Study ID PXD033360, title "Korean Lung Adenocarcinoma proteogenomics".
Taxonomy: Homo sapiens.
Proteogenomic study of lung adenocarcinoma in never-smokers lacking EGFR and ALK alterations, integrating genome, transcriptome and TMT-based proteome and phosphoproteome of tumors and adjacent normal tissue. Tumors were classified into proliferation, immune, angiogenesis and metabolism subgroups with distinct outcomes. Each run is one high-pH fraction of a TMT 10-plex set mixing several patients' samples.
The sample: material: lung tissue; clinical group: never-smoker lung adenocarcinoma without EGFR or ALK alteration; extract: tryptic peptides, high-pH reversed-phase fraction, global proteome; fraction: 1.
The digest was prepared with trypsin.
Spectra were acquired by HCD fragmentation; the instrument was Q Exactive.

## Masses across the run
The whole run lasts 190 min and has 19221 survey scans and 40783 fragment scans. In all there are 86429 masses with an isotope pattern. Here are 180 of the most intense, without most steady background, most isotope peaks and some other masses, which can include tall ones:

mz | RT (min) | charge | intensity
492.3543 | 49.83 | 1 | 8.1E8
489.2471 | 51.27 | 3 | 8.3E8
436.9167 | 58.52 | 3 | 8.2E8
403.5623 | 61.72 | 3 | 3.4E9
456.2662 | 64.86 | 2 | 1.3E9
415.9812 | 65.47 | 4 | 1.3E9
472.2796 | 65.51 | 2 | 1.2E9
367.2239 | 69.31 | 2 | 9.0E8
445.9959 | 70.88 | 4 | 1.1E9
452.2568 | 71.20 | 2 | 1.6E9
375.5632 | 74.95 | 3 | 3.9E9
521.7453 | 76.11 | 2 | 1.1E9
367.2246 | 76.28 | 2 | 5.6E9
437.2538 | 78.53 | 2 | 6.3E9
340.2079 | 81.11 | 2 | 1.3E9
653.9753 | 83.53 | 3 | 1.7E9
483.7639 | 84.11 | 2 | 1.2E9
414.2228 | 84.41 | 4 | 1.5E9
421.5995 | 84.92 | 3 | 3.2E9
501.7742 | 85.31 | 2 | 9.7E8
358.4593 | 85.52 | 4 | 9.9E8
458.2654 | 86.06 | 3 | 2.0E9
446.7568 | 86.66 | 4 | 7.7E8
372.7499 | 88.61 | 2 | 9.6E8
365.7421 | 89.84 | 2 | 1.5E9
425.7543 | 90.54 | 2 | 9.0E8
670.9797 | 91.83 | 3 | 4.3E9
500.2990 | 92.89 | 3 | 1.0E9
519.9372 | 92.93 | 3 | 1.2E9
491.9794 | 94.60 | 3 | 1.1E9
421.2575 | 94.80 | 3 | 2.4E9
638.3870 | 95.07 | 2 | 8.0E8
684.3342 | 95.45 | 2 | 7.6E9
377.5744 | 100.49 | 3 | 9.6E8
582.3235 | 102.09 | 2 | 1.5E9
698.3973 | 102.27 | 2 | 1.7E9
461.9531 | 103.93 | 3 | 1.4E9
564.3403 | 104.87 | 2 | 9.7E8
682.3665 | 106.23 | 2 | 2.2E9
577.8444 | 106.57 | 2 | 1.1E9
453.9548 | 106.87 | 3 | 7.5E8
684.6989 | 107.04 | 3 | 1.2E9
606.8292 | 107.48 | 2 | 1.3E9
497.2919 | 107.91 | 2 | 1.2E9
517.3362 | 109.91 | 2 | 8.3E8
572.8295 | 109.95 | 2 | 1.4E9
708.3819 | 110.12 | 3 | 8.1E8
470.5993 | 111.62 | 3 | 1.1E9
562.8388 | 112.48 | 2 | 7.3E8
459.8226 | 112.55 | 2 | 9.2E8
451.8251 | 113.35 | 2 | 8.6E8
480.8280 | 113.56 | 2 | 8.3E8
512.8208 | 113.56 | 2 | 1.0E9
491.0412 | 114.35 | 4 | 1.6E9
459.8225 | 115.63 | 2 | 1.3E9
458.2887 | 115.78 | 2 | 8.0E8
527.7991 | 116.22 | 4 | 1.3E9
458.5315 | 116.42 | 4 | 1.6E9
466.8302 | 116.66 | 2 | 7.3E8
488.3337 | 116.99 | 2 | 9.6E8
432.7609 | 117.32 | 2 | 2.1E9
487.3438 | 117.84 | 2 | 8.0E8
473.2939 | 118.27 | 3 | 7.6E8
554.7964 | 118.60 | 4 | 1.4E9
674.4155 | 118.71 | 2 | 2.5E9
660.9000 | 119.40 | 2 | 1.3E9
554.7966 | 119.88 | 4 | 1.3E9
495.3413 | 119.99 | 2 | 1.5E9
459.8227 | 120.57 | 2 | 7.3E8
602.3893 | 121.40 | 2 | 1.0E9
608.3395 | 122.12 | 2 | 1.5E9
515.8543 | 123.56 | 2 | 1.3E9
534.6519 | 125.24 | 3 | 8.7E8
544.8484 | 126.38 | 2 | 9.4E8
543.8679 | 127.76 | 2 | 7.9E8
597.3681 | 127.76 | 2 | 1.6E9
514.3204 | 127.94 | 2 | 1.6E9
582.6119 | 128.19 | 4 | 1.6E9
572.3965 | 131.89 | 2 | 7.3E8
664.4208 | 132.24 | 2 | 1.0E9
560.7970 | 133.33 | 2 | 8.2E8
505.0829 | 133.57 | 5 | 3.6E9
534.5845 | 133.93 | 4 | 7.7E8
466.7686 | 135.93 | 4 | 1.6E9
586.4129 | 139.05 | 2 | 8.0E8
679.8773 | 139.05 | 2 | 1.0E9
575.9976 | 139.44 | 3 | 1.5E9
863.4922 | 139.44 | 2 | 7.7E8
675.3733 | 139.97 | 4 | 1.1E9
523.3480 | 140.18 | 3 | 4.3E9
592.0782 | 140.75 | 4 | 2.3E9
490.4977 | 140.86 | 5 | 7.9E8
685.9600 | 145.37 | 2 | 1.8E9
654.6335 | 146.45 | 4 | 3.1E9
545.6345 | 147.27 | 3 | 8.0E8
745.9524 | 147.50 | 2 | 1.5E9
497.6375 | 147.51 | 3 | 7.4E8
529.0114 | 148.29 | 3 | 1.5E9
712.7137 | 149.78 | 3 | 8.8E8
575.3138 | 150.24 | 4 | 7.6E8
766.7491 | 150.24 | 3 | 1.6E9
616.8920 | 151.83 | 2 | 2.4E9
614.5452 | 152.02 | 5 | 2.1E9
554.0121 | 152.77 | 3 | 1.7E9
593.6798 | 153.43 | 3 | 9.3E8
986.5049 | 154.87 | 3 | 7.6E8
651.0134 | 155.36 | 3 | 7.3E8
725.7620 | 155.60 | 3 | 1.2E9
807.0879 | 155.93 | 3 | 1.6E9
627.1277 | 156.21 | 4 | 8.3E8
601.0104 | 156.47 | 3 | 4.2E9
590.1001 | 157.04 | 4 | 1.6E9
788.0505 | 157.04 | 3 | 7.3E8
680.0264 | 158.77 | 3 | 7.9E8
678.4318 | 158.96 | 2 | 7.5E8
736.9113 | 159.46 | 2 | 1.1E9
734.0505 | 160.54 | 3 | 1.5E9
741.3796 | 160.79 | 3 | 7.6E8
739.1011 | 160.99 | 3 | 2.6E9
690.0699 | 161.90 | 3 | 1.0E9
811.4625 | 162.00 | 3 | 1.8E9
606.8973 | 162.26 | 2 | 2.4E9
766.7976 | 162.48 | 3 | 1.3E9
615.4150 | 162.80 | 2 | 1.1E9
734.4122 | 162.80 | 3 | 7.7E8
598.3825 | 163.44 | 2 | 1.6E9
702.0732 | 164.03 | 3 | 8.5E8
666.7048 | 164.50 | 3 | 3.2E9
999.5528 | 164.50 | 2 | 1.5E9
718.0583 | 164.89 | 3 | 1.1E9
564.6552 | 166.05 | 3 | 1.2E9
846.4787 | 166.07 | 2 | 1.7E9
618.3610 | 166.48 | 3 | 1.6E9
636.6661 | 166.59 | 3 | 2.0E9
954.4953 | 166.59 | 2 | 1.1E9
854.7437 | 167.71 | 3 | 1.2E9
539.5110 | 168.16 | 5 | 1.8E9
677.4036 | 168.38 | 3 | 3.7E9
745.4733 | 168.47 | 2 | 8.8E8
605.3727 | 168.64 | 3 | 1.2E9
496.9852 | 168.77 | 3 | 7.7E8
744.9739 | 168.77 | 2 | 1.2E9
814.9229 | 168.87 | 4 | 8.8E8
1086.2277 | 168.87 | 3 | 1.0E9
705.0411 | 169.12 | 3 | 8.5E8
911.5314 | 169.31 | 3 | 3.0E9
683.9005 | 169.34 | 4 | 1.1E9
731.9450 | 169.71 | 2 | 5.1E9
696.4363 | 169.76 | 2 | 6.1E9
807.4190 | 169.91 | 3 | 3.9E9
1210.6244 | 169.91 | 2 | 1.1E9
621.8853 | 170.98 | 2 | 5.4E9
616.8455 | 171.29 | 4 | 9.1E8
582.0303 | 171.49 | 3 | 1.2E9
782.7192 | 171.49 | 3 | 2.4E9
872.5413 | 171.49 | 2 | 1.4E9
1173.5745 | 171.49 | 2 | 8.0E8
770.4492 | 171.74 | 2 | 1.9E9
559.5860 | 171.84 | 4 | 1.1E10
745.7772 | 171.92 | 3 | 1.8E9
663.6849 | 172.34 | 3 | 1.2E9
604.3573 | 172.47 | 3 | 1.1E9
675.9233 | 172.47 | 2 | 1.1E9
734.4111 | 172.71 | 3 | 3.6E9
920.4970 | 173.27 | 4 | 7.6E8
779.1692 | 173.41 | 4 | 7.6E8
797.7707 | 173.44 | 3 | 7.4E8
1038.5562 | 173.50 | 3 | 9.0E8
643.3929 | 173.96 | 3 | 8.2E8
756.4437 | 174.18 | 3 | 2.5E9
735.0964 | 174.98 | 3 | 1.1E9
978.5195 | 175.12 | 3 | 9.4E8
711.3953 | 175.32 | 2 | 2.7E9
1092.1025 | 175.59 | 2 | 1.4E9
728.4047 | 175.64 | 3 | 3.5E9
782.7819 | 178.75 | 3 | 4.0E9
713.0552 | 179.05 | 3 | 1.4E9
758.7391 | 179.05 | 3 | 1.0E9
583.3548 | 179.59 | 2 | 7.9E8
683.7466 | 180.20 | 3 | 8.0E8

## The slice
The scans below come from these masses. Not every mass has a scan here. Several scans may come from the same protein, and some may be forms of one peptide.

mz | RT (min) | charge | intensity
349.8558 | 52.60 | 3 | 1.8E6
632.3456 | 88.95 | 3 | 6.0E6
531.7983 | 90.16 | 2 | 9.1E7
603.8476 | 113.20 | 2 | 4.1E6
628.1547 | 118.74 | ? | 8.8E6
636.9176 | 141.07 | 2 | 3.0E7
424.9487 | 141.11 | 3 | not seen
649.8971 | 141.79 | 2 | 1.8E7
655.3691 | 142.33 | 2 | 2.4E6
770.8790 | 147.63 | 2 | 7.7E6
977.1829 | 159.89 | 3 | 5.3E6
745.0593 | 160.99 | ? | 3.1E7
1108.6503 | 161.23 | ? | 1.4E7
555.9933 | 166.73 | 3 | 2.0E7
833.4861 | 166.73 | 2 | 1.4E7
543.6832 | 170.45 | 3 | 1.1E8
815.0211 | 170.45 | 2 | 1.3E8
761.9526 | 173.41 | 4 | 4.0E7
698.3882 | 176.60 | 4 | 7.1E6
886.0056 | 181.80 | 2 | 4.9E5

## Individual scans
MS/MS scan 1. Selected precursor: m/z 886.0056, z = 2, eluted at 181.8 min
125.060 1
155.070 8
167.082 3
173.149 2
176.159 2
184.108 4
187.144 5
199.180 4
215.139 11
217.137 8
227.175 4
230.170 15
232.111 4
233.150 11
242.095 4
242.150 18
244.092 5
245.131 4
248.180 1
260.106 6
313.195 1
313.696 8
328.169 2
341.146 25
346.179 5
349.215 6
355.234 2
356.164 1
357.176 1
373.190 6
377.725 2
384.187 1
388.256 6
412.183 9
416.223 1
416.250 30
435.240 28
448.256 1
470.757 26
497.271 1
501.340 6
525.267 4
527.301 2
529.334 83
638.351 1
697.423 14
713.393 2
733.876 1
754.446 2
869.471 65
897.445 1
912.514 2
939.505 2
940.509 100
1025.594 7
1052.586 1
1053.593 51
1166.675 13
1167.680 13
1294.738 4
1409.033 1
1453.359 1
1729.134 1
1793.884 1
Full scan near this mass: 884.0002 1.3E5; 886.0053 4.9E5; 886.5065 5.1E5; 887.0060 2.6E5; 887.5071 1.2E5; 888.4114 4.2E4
Candidate: [+229.1629]-WLPAGDALLQMITI (near certain, 99%)
From: Elongation factor 2 (EEF2, P13639)
Peak annotations: 233.150 [y2]; 416.250 [b1]; 529.334 [b2]; 697.423 [b4]; 754.446 [b5]; 869.471 [b6]; 940.509 [b7]; 1053.593 [b8]; 1166.675 [b9]; 1294.738 [b10]; 215.139 [y2-H2O]; 388.256 [a1]; 501.340 [a2]; 912.514 [a7]; 1025.594 [a8]; 199.180 [int. LL-CO]; 217.137 [int. MI-CO]; 227.175 [int. LL]; 232.111 [int. QM-CO]; 242.150 [int. LQ]; 244.092 [int. AGD]; 245.131 [int. MI]; 260.106 [int. QM]; 328.169 [int. MIT-H2O]; 341.146 [int. PAGD]; 346.179 [int. MIT]; 355.234 [int. LLQ]; 357.176 [int. GDAL]; 373.190 [int. LQM]; 412.183 [int. PAGDA]; 525.267 [int. PAGDAL]; 230.170 [cleaved tag]; 1167.680 [b9 isotope]

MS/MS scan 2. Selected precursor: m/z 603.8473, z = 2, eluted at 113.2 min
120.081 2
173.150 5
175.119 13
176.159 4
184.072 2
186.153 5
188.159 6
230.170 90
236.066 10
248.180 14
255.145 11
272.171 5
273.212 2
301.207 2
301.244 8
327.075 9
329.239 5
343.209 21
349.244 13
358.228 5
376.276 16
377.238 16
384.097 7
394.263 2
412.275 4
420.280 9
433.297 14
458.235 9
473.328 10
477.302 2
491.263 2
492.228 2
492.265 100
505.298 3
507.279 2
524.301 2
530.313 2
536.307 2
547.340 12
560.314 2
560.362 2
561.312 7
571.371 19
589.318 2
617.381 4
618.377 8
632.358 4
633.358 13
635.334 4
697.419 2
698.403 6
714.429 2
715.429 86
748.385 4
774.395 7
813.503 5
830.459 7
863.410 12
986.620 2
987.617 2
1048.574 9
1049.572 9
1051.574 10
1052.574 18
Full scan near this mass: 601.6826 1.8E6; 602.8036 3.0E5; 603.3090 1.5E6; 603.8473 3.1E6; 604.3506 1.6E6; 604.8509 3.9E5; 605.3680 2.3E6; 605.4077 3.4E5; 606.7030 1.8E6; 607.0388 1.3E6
Candidate: [+229.1629]-FDPANGK[+229.1629] (near certain, 99%)
From: Elongation factor 2 (EEF2, P13639)
Peak annotations: 376.276 [y1]; 433.297 [y2]; 547.340 [y3]; 618.377 [y4]; 715.429 [y5]; 830.459 [y6]; 377.238 [b1]; 492.265 [b2]; 589.318 [b3]; 774.395 [b5]; 530.313 [y3-NH3]; 698.403 [y5-NH3]; 349.244 [a1]; 120.081 [imm. F]; 230.170 [cleaved tag]

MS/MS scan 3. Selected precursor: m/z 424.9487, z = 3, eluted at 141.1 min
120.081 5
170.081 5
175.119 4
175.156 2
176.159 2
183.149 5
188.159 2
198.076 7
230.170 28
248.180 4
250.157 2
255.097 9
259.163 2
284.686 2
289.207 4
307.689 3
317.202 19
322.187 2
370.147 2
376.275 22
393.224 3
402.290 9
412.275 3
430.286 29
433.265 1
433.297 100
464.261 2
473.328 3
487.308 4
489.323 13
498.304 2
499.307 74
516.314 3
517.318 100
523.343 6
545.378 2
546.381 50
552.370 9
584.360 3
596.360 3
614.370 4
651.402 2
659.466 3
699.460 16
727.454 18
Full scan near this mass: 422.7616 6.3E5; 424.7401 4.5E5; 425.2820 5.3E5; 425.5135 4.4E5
Candidate: [+229.1629]-SLSPIIGK[+229.1629] (near certain, 99%)
From: Band 4.1-like protein 1 (EPB41L1, Q9H4G0)
Peak annotations: 376.275 [y1]; 433.297 [y2]; 546.381 [y3]; 659.466 [y4]; 317.202 [b1]; 430.286 [b2]; 517.318 [b3]; 614.370 [b4]; 727.454 [b5]; 412.275 [b2-H2O]; 499.307 [b3-H2O]; 596.360 [b4-H2O]; 289.207 [a1]; 402.290 [a2]; 489.323 [a3]; 699.460 [a5]; 230.170 [cleaved tag]

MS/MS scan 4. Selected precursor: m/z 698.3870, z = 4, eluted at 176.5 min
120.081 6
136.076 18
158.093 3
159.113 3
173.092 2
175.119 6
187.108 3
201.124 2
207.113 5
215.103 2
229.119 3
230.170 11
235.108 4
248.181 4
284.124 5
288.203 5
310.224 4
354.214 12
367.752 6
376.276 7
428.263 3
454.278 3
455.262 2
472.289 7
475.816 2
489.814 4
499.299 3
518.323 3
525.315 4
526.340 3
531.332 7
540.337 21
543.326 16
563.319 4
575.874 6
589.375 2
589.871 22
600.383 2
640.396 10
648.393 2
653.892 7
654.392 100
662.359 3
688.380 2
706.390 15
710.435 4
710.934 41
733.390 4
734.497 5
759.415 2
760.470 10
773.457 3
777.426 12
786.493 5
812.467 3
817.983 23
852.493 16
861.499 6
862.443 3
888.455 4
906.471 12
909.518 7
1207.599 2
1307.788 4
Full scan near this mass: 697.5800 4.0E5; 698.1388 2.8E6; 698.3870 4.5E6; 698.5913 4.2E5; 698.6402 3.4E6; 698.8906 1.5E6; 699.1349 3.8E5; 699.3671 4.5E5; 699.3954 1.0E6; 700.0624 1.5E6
Candidate: [+229.1629]-FK[+229.1629]PFTVEIVDSVEAYATM[+15.9949]LR (near certain, 99%)
From: Phosphoglucomutase-1 (PGM1, P36871)
Peak annotations: 175.119 [y1]; 288.203 [y2]; 734.497 [b2]; 367.752 [b2++]; 489.814 [b4++]; 540.337 [b5++]; 589.871 [b6++]; 1307.788 [b7]; 654.392 [b7++]; 710.934 [b8++]; 760.470 [b9++]; 817.983 [b10++]; 861.499 [b11++]; 158.093 [y1-NH3]; 472.289 [y4-CH4SO]; 543.326 [y5-CH4SO]; 706.390 [y6-CH4SO]; 777.426 [y7-CH4SO]; 906.471 [y8-CH4SO]; 1207.599 [y11-CH4SO]; 531.332 [b5-H2O++]; 852.493 [b11-H2O++]; 159.113 [int. SV-CO]; 173.092 [int. AT]; 187.108 [int. SV]; 201.124 [int. TV]; 207.113 [int. AY-CO]; 215.103 [int. VD]; 229.119 [int. VE]; 235.108 [int. AY]; 120.081 [imm. F]; 136.076 [imm. Y]; 230.170 [cleaved tag]

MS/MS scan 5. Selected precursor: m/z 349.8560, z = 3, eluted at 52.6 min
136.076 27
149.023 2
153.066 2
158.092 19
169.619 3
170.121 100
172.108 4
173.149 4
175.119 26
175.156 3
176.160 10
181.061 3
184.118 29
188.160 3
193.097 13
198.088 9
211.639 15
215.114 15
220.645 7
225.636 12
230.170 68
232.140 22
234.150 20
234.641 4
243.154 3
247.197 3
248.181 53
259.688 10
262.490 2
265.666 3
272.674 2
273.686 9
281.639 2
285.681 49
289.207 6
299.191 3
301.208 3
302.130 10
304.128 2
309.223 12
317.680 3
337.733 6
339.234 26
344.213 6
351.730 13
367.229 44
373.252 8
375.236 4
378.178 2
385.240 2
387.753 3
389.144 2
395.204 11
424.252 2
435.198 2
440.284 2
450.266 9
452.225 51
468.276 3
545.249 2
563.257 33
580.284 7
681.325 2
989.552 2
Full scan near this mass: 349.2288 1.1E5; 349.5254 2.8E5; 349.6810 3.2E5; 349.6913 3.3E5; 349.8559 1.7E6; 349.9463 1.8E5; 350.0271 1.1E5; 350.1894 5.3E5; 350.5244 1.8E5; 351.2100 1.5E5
Candidate: [+229.1629]-HTQGYGR (near certain, 99%)
From: LIX1-like protein (LIX1L, Q8IVB5)
Peak annotations: 175.119 [y1]; 232.140 [y2]; 395.204 [y3]; 452.225 [y4]; 580.284 [y5]; 681.325 [y6]; 367.229 [b1]; 184.118 [b1++]; 468.276 [b2]; 234.641 [b2++]; 158.092 [y1-NH3]; 215.114 [y2-NH3]; 378.178 [y3-NH3]; 435.198 [y4-NH3]; 563.257 [y5-NH3]; 450.266 [b2-H2O]; 225.636 [b2-H2O++]; 339.234 [a1]; 440.284 [a2]; 136.076 [imm. Y]; 230.170 [cleaved tag]

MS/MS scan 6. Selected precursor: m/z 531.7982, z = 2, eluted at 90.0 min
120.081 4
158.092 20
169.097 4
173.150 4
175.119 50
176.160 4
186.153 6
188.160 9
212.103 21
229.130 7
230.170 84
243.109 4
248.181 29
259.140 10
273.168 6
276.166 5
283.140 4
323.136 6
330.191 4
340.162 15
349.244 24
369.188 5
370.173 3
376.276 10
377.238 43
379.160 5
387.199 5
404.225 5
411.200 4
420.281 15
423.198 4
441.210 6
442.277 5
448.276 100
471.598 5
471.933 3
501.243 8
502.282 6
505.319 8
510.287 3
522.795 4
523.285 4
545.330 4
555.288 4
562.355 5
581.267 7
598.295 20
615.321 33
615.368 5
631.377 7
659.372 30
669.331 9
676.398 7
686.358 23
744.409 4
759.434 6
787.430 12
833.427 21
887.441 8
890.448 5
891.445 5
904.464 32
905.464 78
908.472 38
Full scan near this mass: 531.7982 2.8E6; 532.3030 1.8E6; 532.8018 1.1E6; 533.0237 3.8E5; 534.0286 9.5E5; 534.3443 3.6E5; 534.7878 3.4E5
Candidate: [+229.1629]-FAPNQTR (near certain, 99%)
From: Band 4.1-like protein 1 (EPB41L1, Q9H4G0)
Peak annotations: 175.119 [y1]; 276.166 [y2]; 404.225 [y3]; 615.321 [y5]; 686.358 [y6]; 377.238 [b1]; 448.276 [b2]; 545.330 [b3]; 659.372 [b4]; 787.430 [b5]; 158.092 [y1-NH3]; 259.140 [y2-NH3]; 387.199 [y3-NH3]; 501.243 [y4-NH3]; 598.295 [y5-NH3]; 669.331 [y6-NH3]; 349.244 [a1]; 420.281 [a2]; 631.377 [a4]; 759.434 [a5]; 522.795 [parent-H2O++]; 523.285 [parent-NH3++]; 169.097 [int. AP]; 212.103 [int. PN]; 243.109 [int. NQ]; 283.140 [int. APN]; 340.162 [int. PNQ]; 411.200 [int. APNQ]; 441.210 [int. PNQT]; 120.081 [imm. F]; 230.170 [cleaved tag]

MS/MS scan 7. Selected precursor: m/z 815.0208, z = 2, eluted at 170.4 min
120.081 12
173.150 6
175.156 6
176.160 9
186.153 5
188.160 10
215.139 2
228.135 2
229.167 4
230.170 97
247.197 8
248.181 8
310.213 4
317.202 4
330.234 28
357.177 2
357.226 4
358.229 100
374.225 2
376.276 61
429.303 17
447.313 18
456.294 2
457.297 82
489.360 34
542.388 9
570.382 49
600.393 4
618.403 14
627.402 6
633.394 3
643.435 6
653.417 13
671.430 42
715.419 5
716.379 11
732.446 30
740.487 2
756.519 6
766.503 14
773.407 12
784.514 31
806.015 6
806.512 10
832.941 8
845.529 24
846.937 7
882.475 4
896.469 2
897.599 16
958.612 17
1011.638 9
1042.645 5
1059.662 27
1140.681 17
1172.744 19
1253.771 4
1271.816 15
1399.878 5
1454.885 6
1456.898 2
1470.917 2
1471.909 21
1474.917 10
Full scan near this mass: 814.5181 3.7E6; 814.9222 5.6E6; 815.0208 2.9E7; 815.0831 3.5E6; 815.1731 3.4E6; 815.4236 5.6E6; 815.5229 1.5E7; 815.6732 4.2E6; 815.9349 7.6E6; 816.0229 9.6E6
Candidate: [+229.1629]-QVITLLNELK[+229.1629] (near certain, 99%)
From: 3-ketoacyl-CoA thiolase, peroxisomal (ACAA1, P09110)
Peak annotations: 376.276 [y1]; 489.360 [y2]; 618.403 [y3]; 732.446 [y4]; 845.529 [y5]; 958.612 [y6]; 1059.662 [y7]; 1172.744 [y8]; 1271.816 [y9]; 358.229 [b1]; 457.297 [b2]; 570.382 [b3]; 671.430 [b4]; 784.514 [b5]; 897.599 [b6]; 1011.638 [b7]; 1140.681 [b8]; 1253.771 [b9]; 600.393 [y3-H2O]; 715.419 [y4-NH3]; 627.402 [y9-H2O++]; 653.417 [b4-H2O]; 766.503 [b5-H2O]; 330.234 [a1]; 429.303 [a2]; 542.388 [a3]; 643.435 [a4]; 756.519 [a5]; 806.015 [parent-H2O++]; 806.512 [parent-NH3++]; 215.139 [int. IT]; 228.135 [int. LN]; 357.177 [int. LNE]; 230.170 [cleaved tag]

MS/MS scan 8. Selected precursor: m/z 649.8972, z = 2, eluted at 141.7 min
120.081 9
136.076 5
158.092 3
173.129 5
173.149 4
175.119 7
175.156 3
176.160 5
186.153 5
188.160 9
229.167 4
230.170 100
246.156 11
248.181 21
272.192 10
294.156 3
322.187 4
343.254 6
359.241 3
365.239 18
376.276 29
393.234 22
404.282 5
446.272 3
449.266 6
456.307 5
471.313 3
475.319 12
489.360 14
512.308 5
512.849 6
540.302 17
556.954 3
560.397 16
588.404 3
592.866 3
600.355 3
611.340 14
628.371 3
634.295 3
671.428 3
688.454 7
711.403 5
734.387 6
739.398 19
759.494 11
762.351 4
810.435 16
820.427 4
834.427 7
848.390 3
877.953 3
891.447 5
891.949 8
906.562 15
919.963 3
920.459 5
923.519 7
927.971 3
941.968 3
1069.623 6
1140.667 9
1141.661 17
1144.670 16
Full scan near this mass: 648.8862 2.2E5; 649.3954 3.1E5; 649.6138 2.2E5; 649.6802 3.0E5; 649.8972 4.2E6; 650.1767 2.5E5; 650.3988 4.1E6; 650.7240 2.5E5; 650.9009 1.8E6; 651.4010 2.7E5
Candidate: [+229.1629]-YFAQALK[+229.1629] (near certain, 99%)
From: ER membrane protein complex subunit 2 (EMC2, Q15006)
Peak annotations: 376.276 [y1]; 489.360 [y2]; 560.397 [y3]; 688.454 [y4]; 759.494 [y5]; 906.562 [y6]; 393.234 [b1]; 540.302 [b2]; 611.340 [b3]; 739.398 [b4]; 810.435 [b5]; 923.519 [b6]; 671.428 [y4-NH3]; 365.239 [a1]; 512.308 [a2]; 711.403 [a4]; 120.081 [imm. F]; 136.076 [imm. Y]; 230.170 [cleaved tag]

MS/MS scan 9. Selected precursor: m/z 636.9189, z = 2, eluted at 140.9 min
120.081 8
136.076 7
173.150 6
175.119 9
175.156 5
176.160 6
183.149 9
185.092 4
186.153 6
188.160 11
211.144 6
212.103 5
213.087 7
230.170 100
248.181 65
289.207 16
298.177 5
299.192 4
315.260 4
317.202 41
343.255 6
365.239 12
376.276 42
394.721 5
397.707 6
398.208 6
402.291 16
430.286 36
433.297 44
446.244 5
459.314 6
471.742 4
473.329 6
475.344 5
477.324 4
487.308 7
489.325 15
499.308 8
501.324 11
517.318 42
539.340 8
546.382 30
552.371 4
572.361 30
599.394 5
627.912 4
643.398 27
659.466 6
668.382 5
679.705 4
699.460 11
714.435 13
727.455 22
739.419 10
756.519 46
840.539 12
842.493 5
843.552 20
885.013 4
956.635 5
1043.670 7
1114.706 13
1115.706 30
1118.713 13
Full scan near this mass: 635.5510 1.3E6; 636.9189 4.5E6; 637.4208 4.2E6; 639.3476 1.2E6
The same neutral mass as scan 3, at another charge and at about the same time. The peaks in common include scan 3's b1, b2, b3, b5, y1, y2, y3 and y4.
Candidate: [+229.1629]-SLSPIIGK[+229.1629] (near certain, 99%)
From: Band 4.1-like protein 1 (EPB41L1, Q9H4G0)
Peak annotations: 376.276 [y1]; 433.297 [y2]; 546.382 [y3]; 659.466 [y4]; 756.519 [y5]; 843.552 [y6]; 956.635 [y7]; 317.202 [b1]; 430.286 [b2]; 517.318 [b3]; 727.455 [b5]; 840.539 [b6]; 499.308 [b3-H2O]; 289.207 [a1]; 402.291 [a2]; 489.325 [a3]; 699.460 [a5]; 627.912 [parent-H2O++]; 183.149 [int. PI-CO]; 185.092 [int. SP]; 211.144 [int. PI]; 298.177 [int. LSP]; 230.170 [cleaved tag]

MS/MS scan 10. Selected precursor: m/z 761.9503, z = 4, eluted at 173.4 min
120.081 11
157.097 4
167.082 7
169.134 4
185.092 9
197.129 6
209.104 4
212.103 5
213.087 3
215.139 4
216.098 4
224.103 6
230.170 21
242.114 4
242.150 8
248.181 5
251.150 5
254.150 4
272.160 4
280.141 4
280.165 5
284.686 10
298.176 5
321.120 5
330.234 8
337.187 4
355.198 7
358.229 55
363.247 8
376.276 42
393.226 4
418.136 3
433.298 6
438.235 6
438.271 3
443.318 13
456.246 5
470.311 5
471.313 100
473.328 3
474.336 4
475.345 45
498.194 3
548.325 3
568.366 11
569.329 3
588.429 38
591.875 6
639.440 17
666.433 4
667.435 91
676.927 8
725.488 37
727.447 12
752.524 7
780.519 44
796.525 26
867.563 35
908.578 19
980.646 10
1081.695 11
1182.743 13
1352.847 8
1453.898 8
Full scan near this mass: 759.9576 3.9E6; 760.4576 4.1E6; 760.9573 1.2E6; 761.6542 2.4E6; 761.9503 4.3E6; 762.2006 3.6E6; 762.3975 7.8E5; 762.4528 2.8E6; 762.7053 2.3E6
Candidate: [+229.1629]-QIPVLQTNNGPSLTGLTTIAAHLVK[+229.1629] (near certain, 99%)
From: Eukaryotic translation elongation factor 1 epsilon-1 (EEF1E1, O43324)
Peak annotations: 376.276 [y1]; 475.345 [y2]; 588.429 [y3]; 725.488 [y4]; 363.247 [y4++]; 796.525 [y5]; 867.563 [y6]; 980.646 [y7]; 1081.695 [y8]; 1182.743 [y9]; 591.875 [y9++]; 1352.847 [y11]; 676.927 [y11++]; 1453.898 [y12]; 727.447 [y12++]; 358.229 [b1]; 471.313 [b2]; 568.366 [b3]; 667.435 [b4]; 780.519 [b5]; 908.578 [b6]; 330.234 [a1]; 443.318 [a2]; 639.440 [a4]; 752.524 [a5]; 157.097 [int. PS-CO]; 167.082 [int. PS-H2O]; 169.134 [int. PV-CO]; 185.092 [int. PS]; 197.129 [int. PV]; 209.104 [int. AH]; 215.139 [int. LT]; 216.098 [int. TN]; 224.103 [int. GPS-H2O]; 242.114 [int. GPS]; 242.150 [int. LQ]; 251.150 [int. HL]; 254.150 [int. LTG-H2O]; 272.160 [int. LTG]; 280.141 [int. AAH]; 280.165 [int. PSL-H2O]; 298.176 [int. PSL]; 355.198 [int. GPSL]; 393.226 [int. IAAH]; 438.271 [int. PVLQ]; 456.246 [int. PSLTG]; 569.329 [int. PSLTGL]; 230.170 [cleaved tag]

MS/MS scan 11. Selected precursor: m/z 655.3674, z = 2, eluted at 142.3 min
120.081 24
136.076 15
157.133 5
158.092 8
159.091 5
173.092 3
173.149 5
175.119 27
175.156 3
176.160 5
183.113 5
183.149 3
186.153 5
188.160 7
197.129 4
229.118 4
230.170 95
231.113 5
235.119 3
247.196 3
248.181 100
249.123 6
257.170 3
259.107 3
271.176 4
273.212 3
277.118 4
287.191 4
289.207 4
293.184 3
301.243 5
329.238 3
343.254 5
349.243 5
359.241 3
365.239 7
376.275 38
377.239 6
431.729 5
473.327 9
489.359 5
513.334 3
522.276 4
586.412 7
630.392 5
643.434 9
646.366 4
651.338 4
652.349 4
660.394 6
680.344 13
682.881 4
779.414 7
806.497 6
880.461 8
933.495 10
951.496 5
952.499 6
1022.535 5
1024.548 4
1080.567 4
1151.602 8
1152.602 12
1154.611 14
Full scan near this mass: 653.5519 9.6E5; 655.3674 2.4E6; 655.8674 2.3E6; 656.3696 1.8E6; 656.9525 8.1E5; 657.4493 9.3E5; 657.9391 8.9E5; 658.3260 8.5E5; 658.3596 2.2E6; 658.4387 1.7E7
Candidate: [+229.1629]-FSSEVTAALR (near certain, 99%)
From: Elongation factor 2 (EEF2, P13639)
Peak annotations: 175.119 [y1]; 359.241 [y3]; 630.392 [y6]; 933.495 [y9]; 377.239 [b1]; 680.344 [b4]; 779.414 [b5]; 880.461 [b6]; 951.496 [b7]; 1022.535 [b8]; 158.092 [y1-NH3]; 271.176 [y2-NH3]; 349.243 [a1]; 652.349 [a4]; 646.366 [parent-H2O++]; 120.081 [imm. F]; 230.170 [cleaved tag]

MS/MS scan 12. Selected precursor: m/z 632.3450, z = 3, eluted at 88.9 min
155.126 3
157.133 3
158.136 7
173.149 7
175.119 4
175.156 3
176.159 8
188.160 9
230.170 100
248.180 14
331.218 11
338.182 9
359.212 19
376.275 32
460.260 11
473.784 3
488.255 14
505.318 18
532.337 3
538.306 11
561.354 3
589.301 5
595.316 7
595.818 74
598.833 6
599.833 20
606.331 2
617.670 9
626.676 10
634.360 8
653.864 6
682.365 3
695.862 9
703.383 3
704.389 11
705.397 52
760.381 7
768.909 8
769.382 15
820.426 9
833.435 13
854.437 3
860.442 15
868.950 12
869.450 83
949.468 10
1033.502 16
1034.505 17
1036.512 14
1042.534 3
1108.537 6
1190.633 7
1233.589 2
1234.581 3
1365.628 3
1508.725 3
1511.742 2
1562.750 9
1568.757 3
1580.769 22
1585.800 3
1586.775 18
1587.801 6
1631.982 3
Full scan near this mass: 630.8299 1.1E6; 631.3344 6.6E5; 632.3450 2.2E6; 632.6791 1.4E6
Candidate: [+229.1629]-EETK[+229.1629]EDAEEK[+229.1629] (near certain, 99%)
From: Ran-specific GTPase-activating protein (RANBP1, P43487)
Peak annotations: 376.275 [y1]; 505.318 [y2]; 634.360 [y3]; 705.397 [y4]; 820.426 [y5]; 949.468 [y6]; 653.864 [y7++]; 704.389 [y8++]; 768.909 [y9++]; 359.212 [b1]; 488.255 [b2]; 589.301 [b3]; 473.784 [b4++]; 538.306 [b5++]; 1190.633 [b6]; 595.818 [b6++]; 695.862 [b8++]; 760.381 [b9++]; 331.218 [a1]; 460.260 [a2]; 703.383 [int. TK[+229.1629]ED]; 230.170 [cleaved tag]

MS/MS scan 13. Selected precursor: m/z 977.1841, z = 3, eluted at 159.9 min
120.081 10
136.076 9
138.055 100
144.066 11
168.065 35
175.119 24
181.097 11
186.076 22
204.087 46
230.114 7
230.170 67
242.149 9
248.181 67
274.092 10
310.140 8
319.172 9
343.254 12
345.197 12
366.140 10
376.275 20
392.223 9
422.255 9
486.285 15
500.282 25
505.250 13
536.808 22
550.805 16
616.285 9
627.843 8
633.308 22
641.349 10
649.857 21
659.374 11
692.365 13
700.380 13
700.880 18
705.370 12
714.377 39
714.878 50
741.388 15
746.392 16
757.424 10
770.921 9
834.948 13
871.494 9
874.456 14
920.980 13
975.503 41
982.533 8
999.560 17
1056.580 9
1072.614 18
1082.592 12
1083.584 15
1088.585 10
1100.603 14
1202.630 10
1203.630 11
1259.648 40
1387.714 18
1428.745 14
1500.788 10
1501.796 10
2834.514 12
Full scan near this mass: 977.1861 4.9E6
Candidate: [+229.1629]-DRWALQTPTELQGNITQIQWGSR as its M+2 isotope (near certain, 99%)
From: Intraflagellar transport protein 140 homolog (IFT140, Q96RY7)
Peak annotations: 175.119 [y1]; 319.172 [y3]; 505.250 [y4]; 633.308 [y5]; 746.392 [y6]; 874.456 [y7]; 975.503 [y8]; 1088.585 [y9]; 1202.630 [y10]; 1259.648 [y11]; 1387.714 [y12]; 1500.788 [y13]; 345.197 [b1]; 871.494 [b5]; 999.560 [b6]; 500.282 [b6++]; 1100.603 [b7]; 550.805 [b7++]; 649.857 [b9++]; 714.377 [b10++]; 770.921 [b11++]; 834.948 [b12++]; 616.285 [y5-NH3]; 242.149 [b2-H2O++]; 741.388 [b4-NH3]; 982.533 [b6-NH3]; 1082.592 [b7-H2O]; 1083.584 [b7-NH3]; 641.349 [b9-NH3++]; 705.370 [b10-H2O++]; 1203.630 [b19-NH3++]; 659.374 [a3]; 1072.614 [a7]; 230.114 [int. QT]; 230.170 [cleaved tag]; 714.878 [b10++ isotope]; 1501.796 [y13 isotope]

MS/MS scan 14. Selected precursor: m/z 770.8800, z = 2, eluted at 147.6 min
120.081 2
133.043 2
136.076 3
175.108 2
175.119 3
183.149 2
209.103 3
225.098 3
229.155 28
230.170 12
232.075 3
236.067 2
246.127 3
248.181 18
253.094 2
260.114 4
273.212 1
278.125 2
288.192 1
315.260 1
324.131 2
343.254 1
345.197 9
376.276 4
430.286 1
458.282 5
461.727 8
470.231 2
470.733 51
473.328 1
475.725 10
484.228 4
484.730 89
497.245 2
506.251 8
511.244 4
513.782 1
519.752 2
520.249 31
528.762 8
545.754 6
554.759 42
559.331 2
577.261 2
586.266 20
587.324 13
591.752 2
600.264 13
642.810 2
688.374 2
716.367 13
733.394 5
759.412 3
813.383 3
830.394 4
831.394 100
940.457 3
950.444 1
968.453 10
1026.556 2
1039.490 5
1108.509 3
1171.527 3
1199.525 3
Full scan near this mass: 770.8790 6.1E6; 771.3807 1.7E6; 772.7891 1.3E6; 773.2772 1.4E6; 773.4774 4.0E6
Candidate: [+229.1629]-DLEEDHAC[+57.0215]IPI (near certain, 99%)
From: Elongation factor 2 (EEF2, P13639)
Peak annotations: 229.155 [y2]; 345.197 [b1]; 458.282 [b2]; 587.324 [b3]; 716.367 [b4]; 831.394 [b5]; 968.453 [b6]; 484.730 [b6++]; 1039.490 [b7]; 520.249 [b7++]; 1199.525 [b8]; 600.264 [b8++]; 813.383 [b5-H2O]; 950.444 [b6-H2O]; 475.725 [b6-H2O++]; 511.244 [b7-H2O++]; 430.286 [a2]; 559.331 [a3]; 688.374 [a4]; 940.457 [a6]; 1171.527 [a8]; 209.103 [int. HA]; 225.098 [int. DH-CO]; 232.075 [int. AC[+57.0215]]; 253.094 [int. DH]; 324.131 [int. DHA]; 133.043 [imm. C(cam)]; 230.170 [cleaved tag]

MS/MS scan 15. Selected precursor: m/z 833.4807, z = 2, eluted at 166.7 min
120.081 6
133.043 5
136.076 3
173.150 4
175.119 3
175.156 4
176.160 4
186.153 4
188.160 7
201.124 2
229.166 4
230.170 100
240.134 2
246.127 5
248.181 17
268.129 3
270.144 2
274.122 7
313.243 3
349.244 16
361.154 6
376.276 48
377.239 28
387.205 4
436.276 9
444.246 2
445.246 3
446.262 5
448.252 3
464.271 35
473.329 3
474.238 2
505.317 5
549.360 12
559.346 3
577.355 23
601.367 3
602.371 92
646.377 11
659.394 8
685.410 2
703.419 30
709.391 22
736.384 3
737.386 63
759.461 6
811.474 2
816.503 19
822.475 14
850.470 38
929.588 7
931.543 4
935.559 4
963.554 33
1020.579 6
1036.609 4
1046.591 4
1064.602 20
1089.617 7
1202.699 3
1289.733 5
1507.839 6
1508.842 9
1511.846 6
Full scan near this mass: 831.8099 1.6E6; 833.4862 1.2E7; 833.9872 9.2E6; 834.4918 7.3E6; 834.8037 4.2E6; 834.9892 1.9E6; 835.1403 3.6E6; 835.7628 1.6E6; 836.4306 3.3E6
Candidate: [+229.1629]-FSLC[+57.0215]ILTPEK[+229.1629] (very likely, 90%)
From: Myosin phosphatase Rho-interacting protein (MPRIP, Q6WCQ1)
Peak annotations: 376.276 [y1]; 505.317 [y2]; 602.371 [y3]; 703.419 [y4]; 816.503 [y5]; 929.588 [y6]; 1089.617 [y7]; 1202.699 [y8]; 1289.733 [y9]; 377.239 [b1]; 464.271 [b2]; 577.355 [b3]; 737.386 [b4]; 850.470 [b5]; 963.554 [b6]; 1064.602 [b7]; 685.410 [y4-H2O]; 446.262 [b2-H2O]; 559.346 [b3-H2O]; 1046.591 [b7-H2O]; 349.244 [a1]; 436.276 [a2]; 549.360 [a3]; 709.391 [a4]; 822.475 [a5]; 935.559 [a6]; 1036.609 [a7]; 201.124 [int. SL]; 246.127 [int. LC[+57.0215]-CO]; 274.122 [int. LC[+57.0215]]; 361.154 [int. SLC[+57.0215]]; 387.205 [int. LC[+57.0215]I]; 474.238 [int. SLC[+57.0215]I]; 120.081 [imm. F]; 133.043 [imm. C(cam)]; 230.170 [cleaved tag]

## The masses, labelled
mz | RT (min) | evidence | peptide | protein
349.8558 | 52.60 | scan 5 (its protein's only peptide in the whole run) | [+229.1629]-HTQGYGR | LIX1L (rests on one peptide)
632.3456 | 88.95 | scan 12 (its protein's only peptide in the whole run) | [+229.1629]-EETK[+229.1629]EDAEEK[+229.1629] | RANBP1 (rests on one peptide)
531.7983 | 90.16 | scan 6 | [+229.1629]-FAPNQTR | EPB41L1
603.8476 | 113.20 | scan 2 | [+229.1629]-FDPANGK[+229.1629] | EEF2
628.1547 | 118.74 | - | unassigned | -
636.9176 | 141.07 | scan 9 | [+229.1629]-SLSPIIGK[+229.1629] | EPB41L1
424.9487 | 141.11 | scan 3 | [+229.1629]-SLSPIIGK[+229.1629] | EPB41L1
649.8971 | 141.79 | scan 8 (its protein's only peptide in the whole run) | [+229.1629]-YFAQALK[+229.1629] | EMC2 (rests on one peptide)
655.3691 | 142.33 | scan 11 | [+229.1629]-FSSEVTAALR | EEF2
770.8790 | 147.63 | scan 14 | [+229.1629]-DLEEDHAC[+57.0215]IPI | EEF2
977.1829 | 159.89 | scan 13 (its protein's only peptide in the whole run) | [+229.1629]-DRWALQTPTELQGNITQIQWGSR as its M+2 isotope | IFT140 (rests on one peptide)
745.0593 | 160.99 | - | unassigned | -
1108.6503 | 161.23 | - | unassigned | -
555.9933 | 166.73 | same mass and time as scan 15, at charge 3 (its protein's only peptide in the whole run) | [+229.1629]-FSLC[+57.0215]ILTPEK[+229.1629] | MPRIP (rests on one peptide)
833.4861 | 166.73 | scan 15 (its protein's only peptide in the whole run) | [+229.1629]-FSLC[+57.0215]ILTPEK[+229.1629] | MPRIP (rests on one peptide)
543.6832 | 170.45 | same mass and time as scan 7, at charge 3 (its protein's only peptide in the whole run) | [+229.1629]-QVITLLNELK[+229.1629] | ACAA1 (rests on one peptide)
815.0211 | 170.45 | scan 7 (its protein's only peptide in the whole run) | [+229.1629]-QVITLLNELK[+229.1629] | ACAA1 (rests on one peptide)
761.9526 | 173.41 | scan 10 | [+229.1629]-QIPVLQTNNGPSLTGLTTIAAHLVK[+229.1629] | EEF1E1
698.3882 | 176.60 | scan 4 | [+229.1629]-FK[+229.1629]PFTVEIVDSVEAYATM[+15.9949]LR | PGM1
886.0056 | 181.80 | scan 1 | [+229.1629]-WLPAGDALLQMITI | EEF2

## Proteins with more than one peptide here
- Scans 1, 2, 11 and 14: 4 peptides of Elongation factor 2 (EEF2, P13639). These scans cover residues 111-120, 266-272, 343-356 and 560-570 of its 858 residues.
- Scans 3, 6 and 9: 2 peptides of Band 4.1-like protein 1 (EPB41L1, Q9H4G0). These scans cover residues 242-248 and 782-789 of its 881 residues.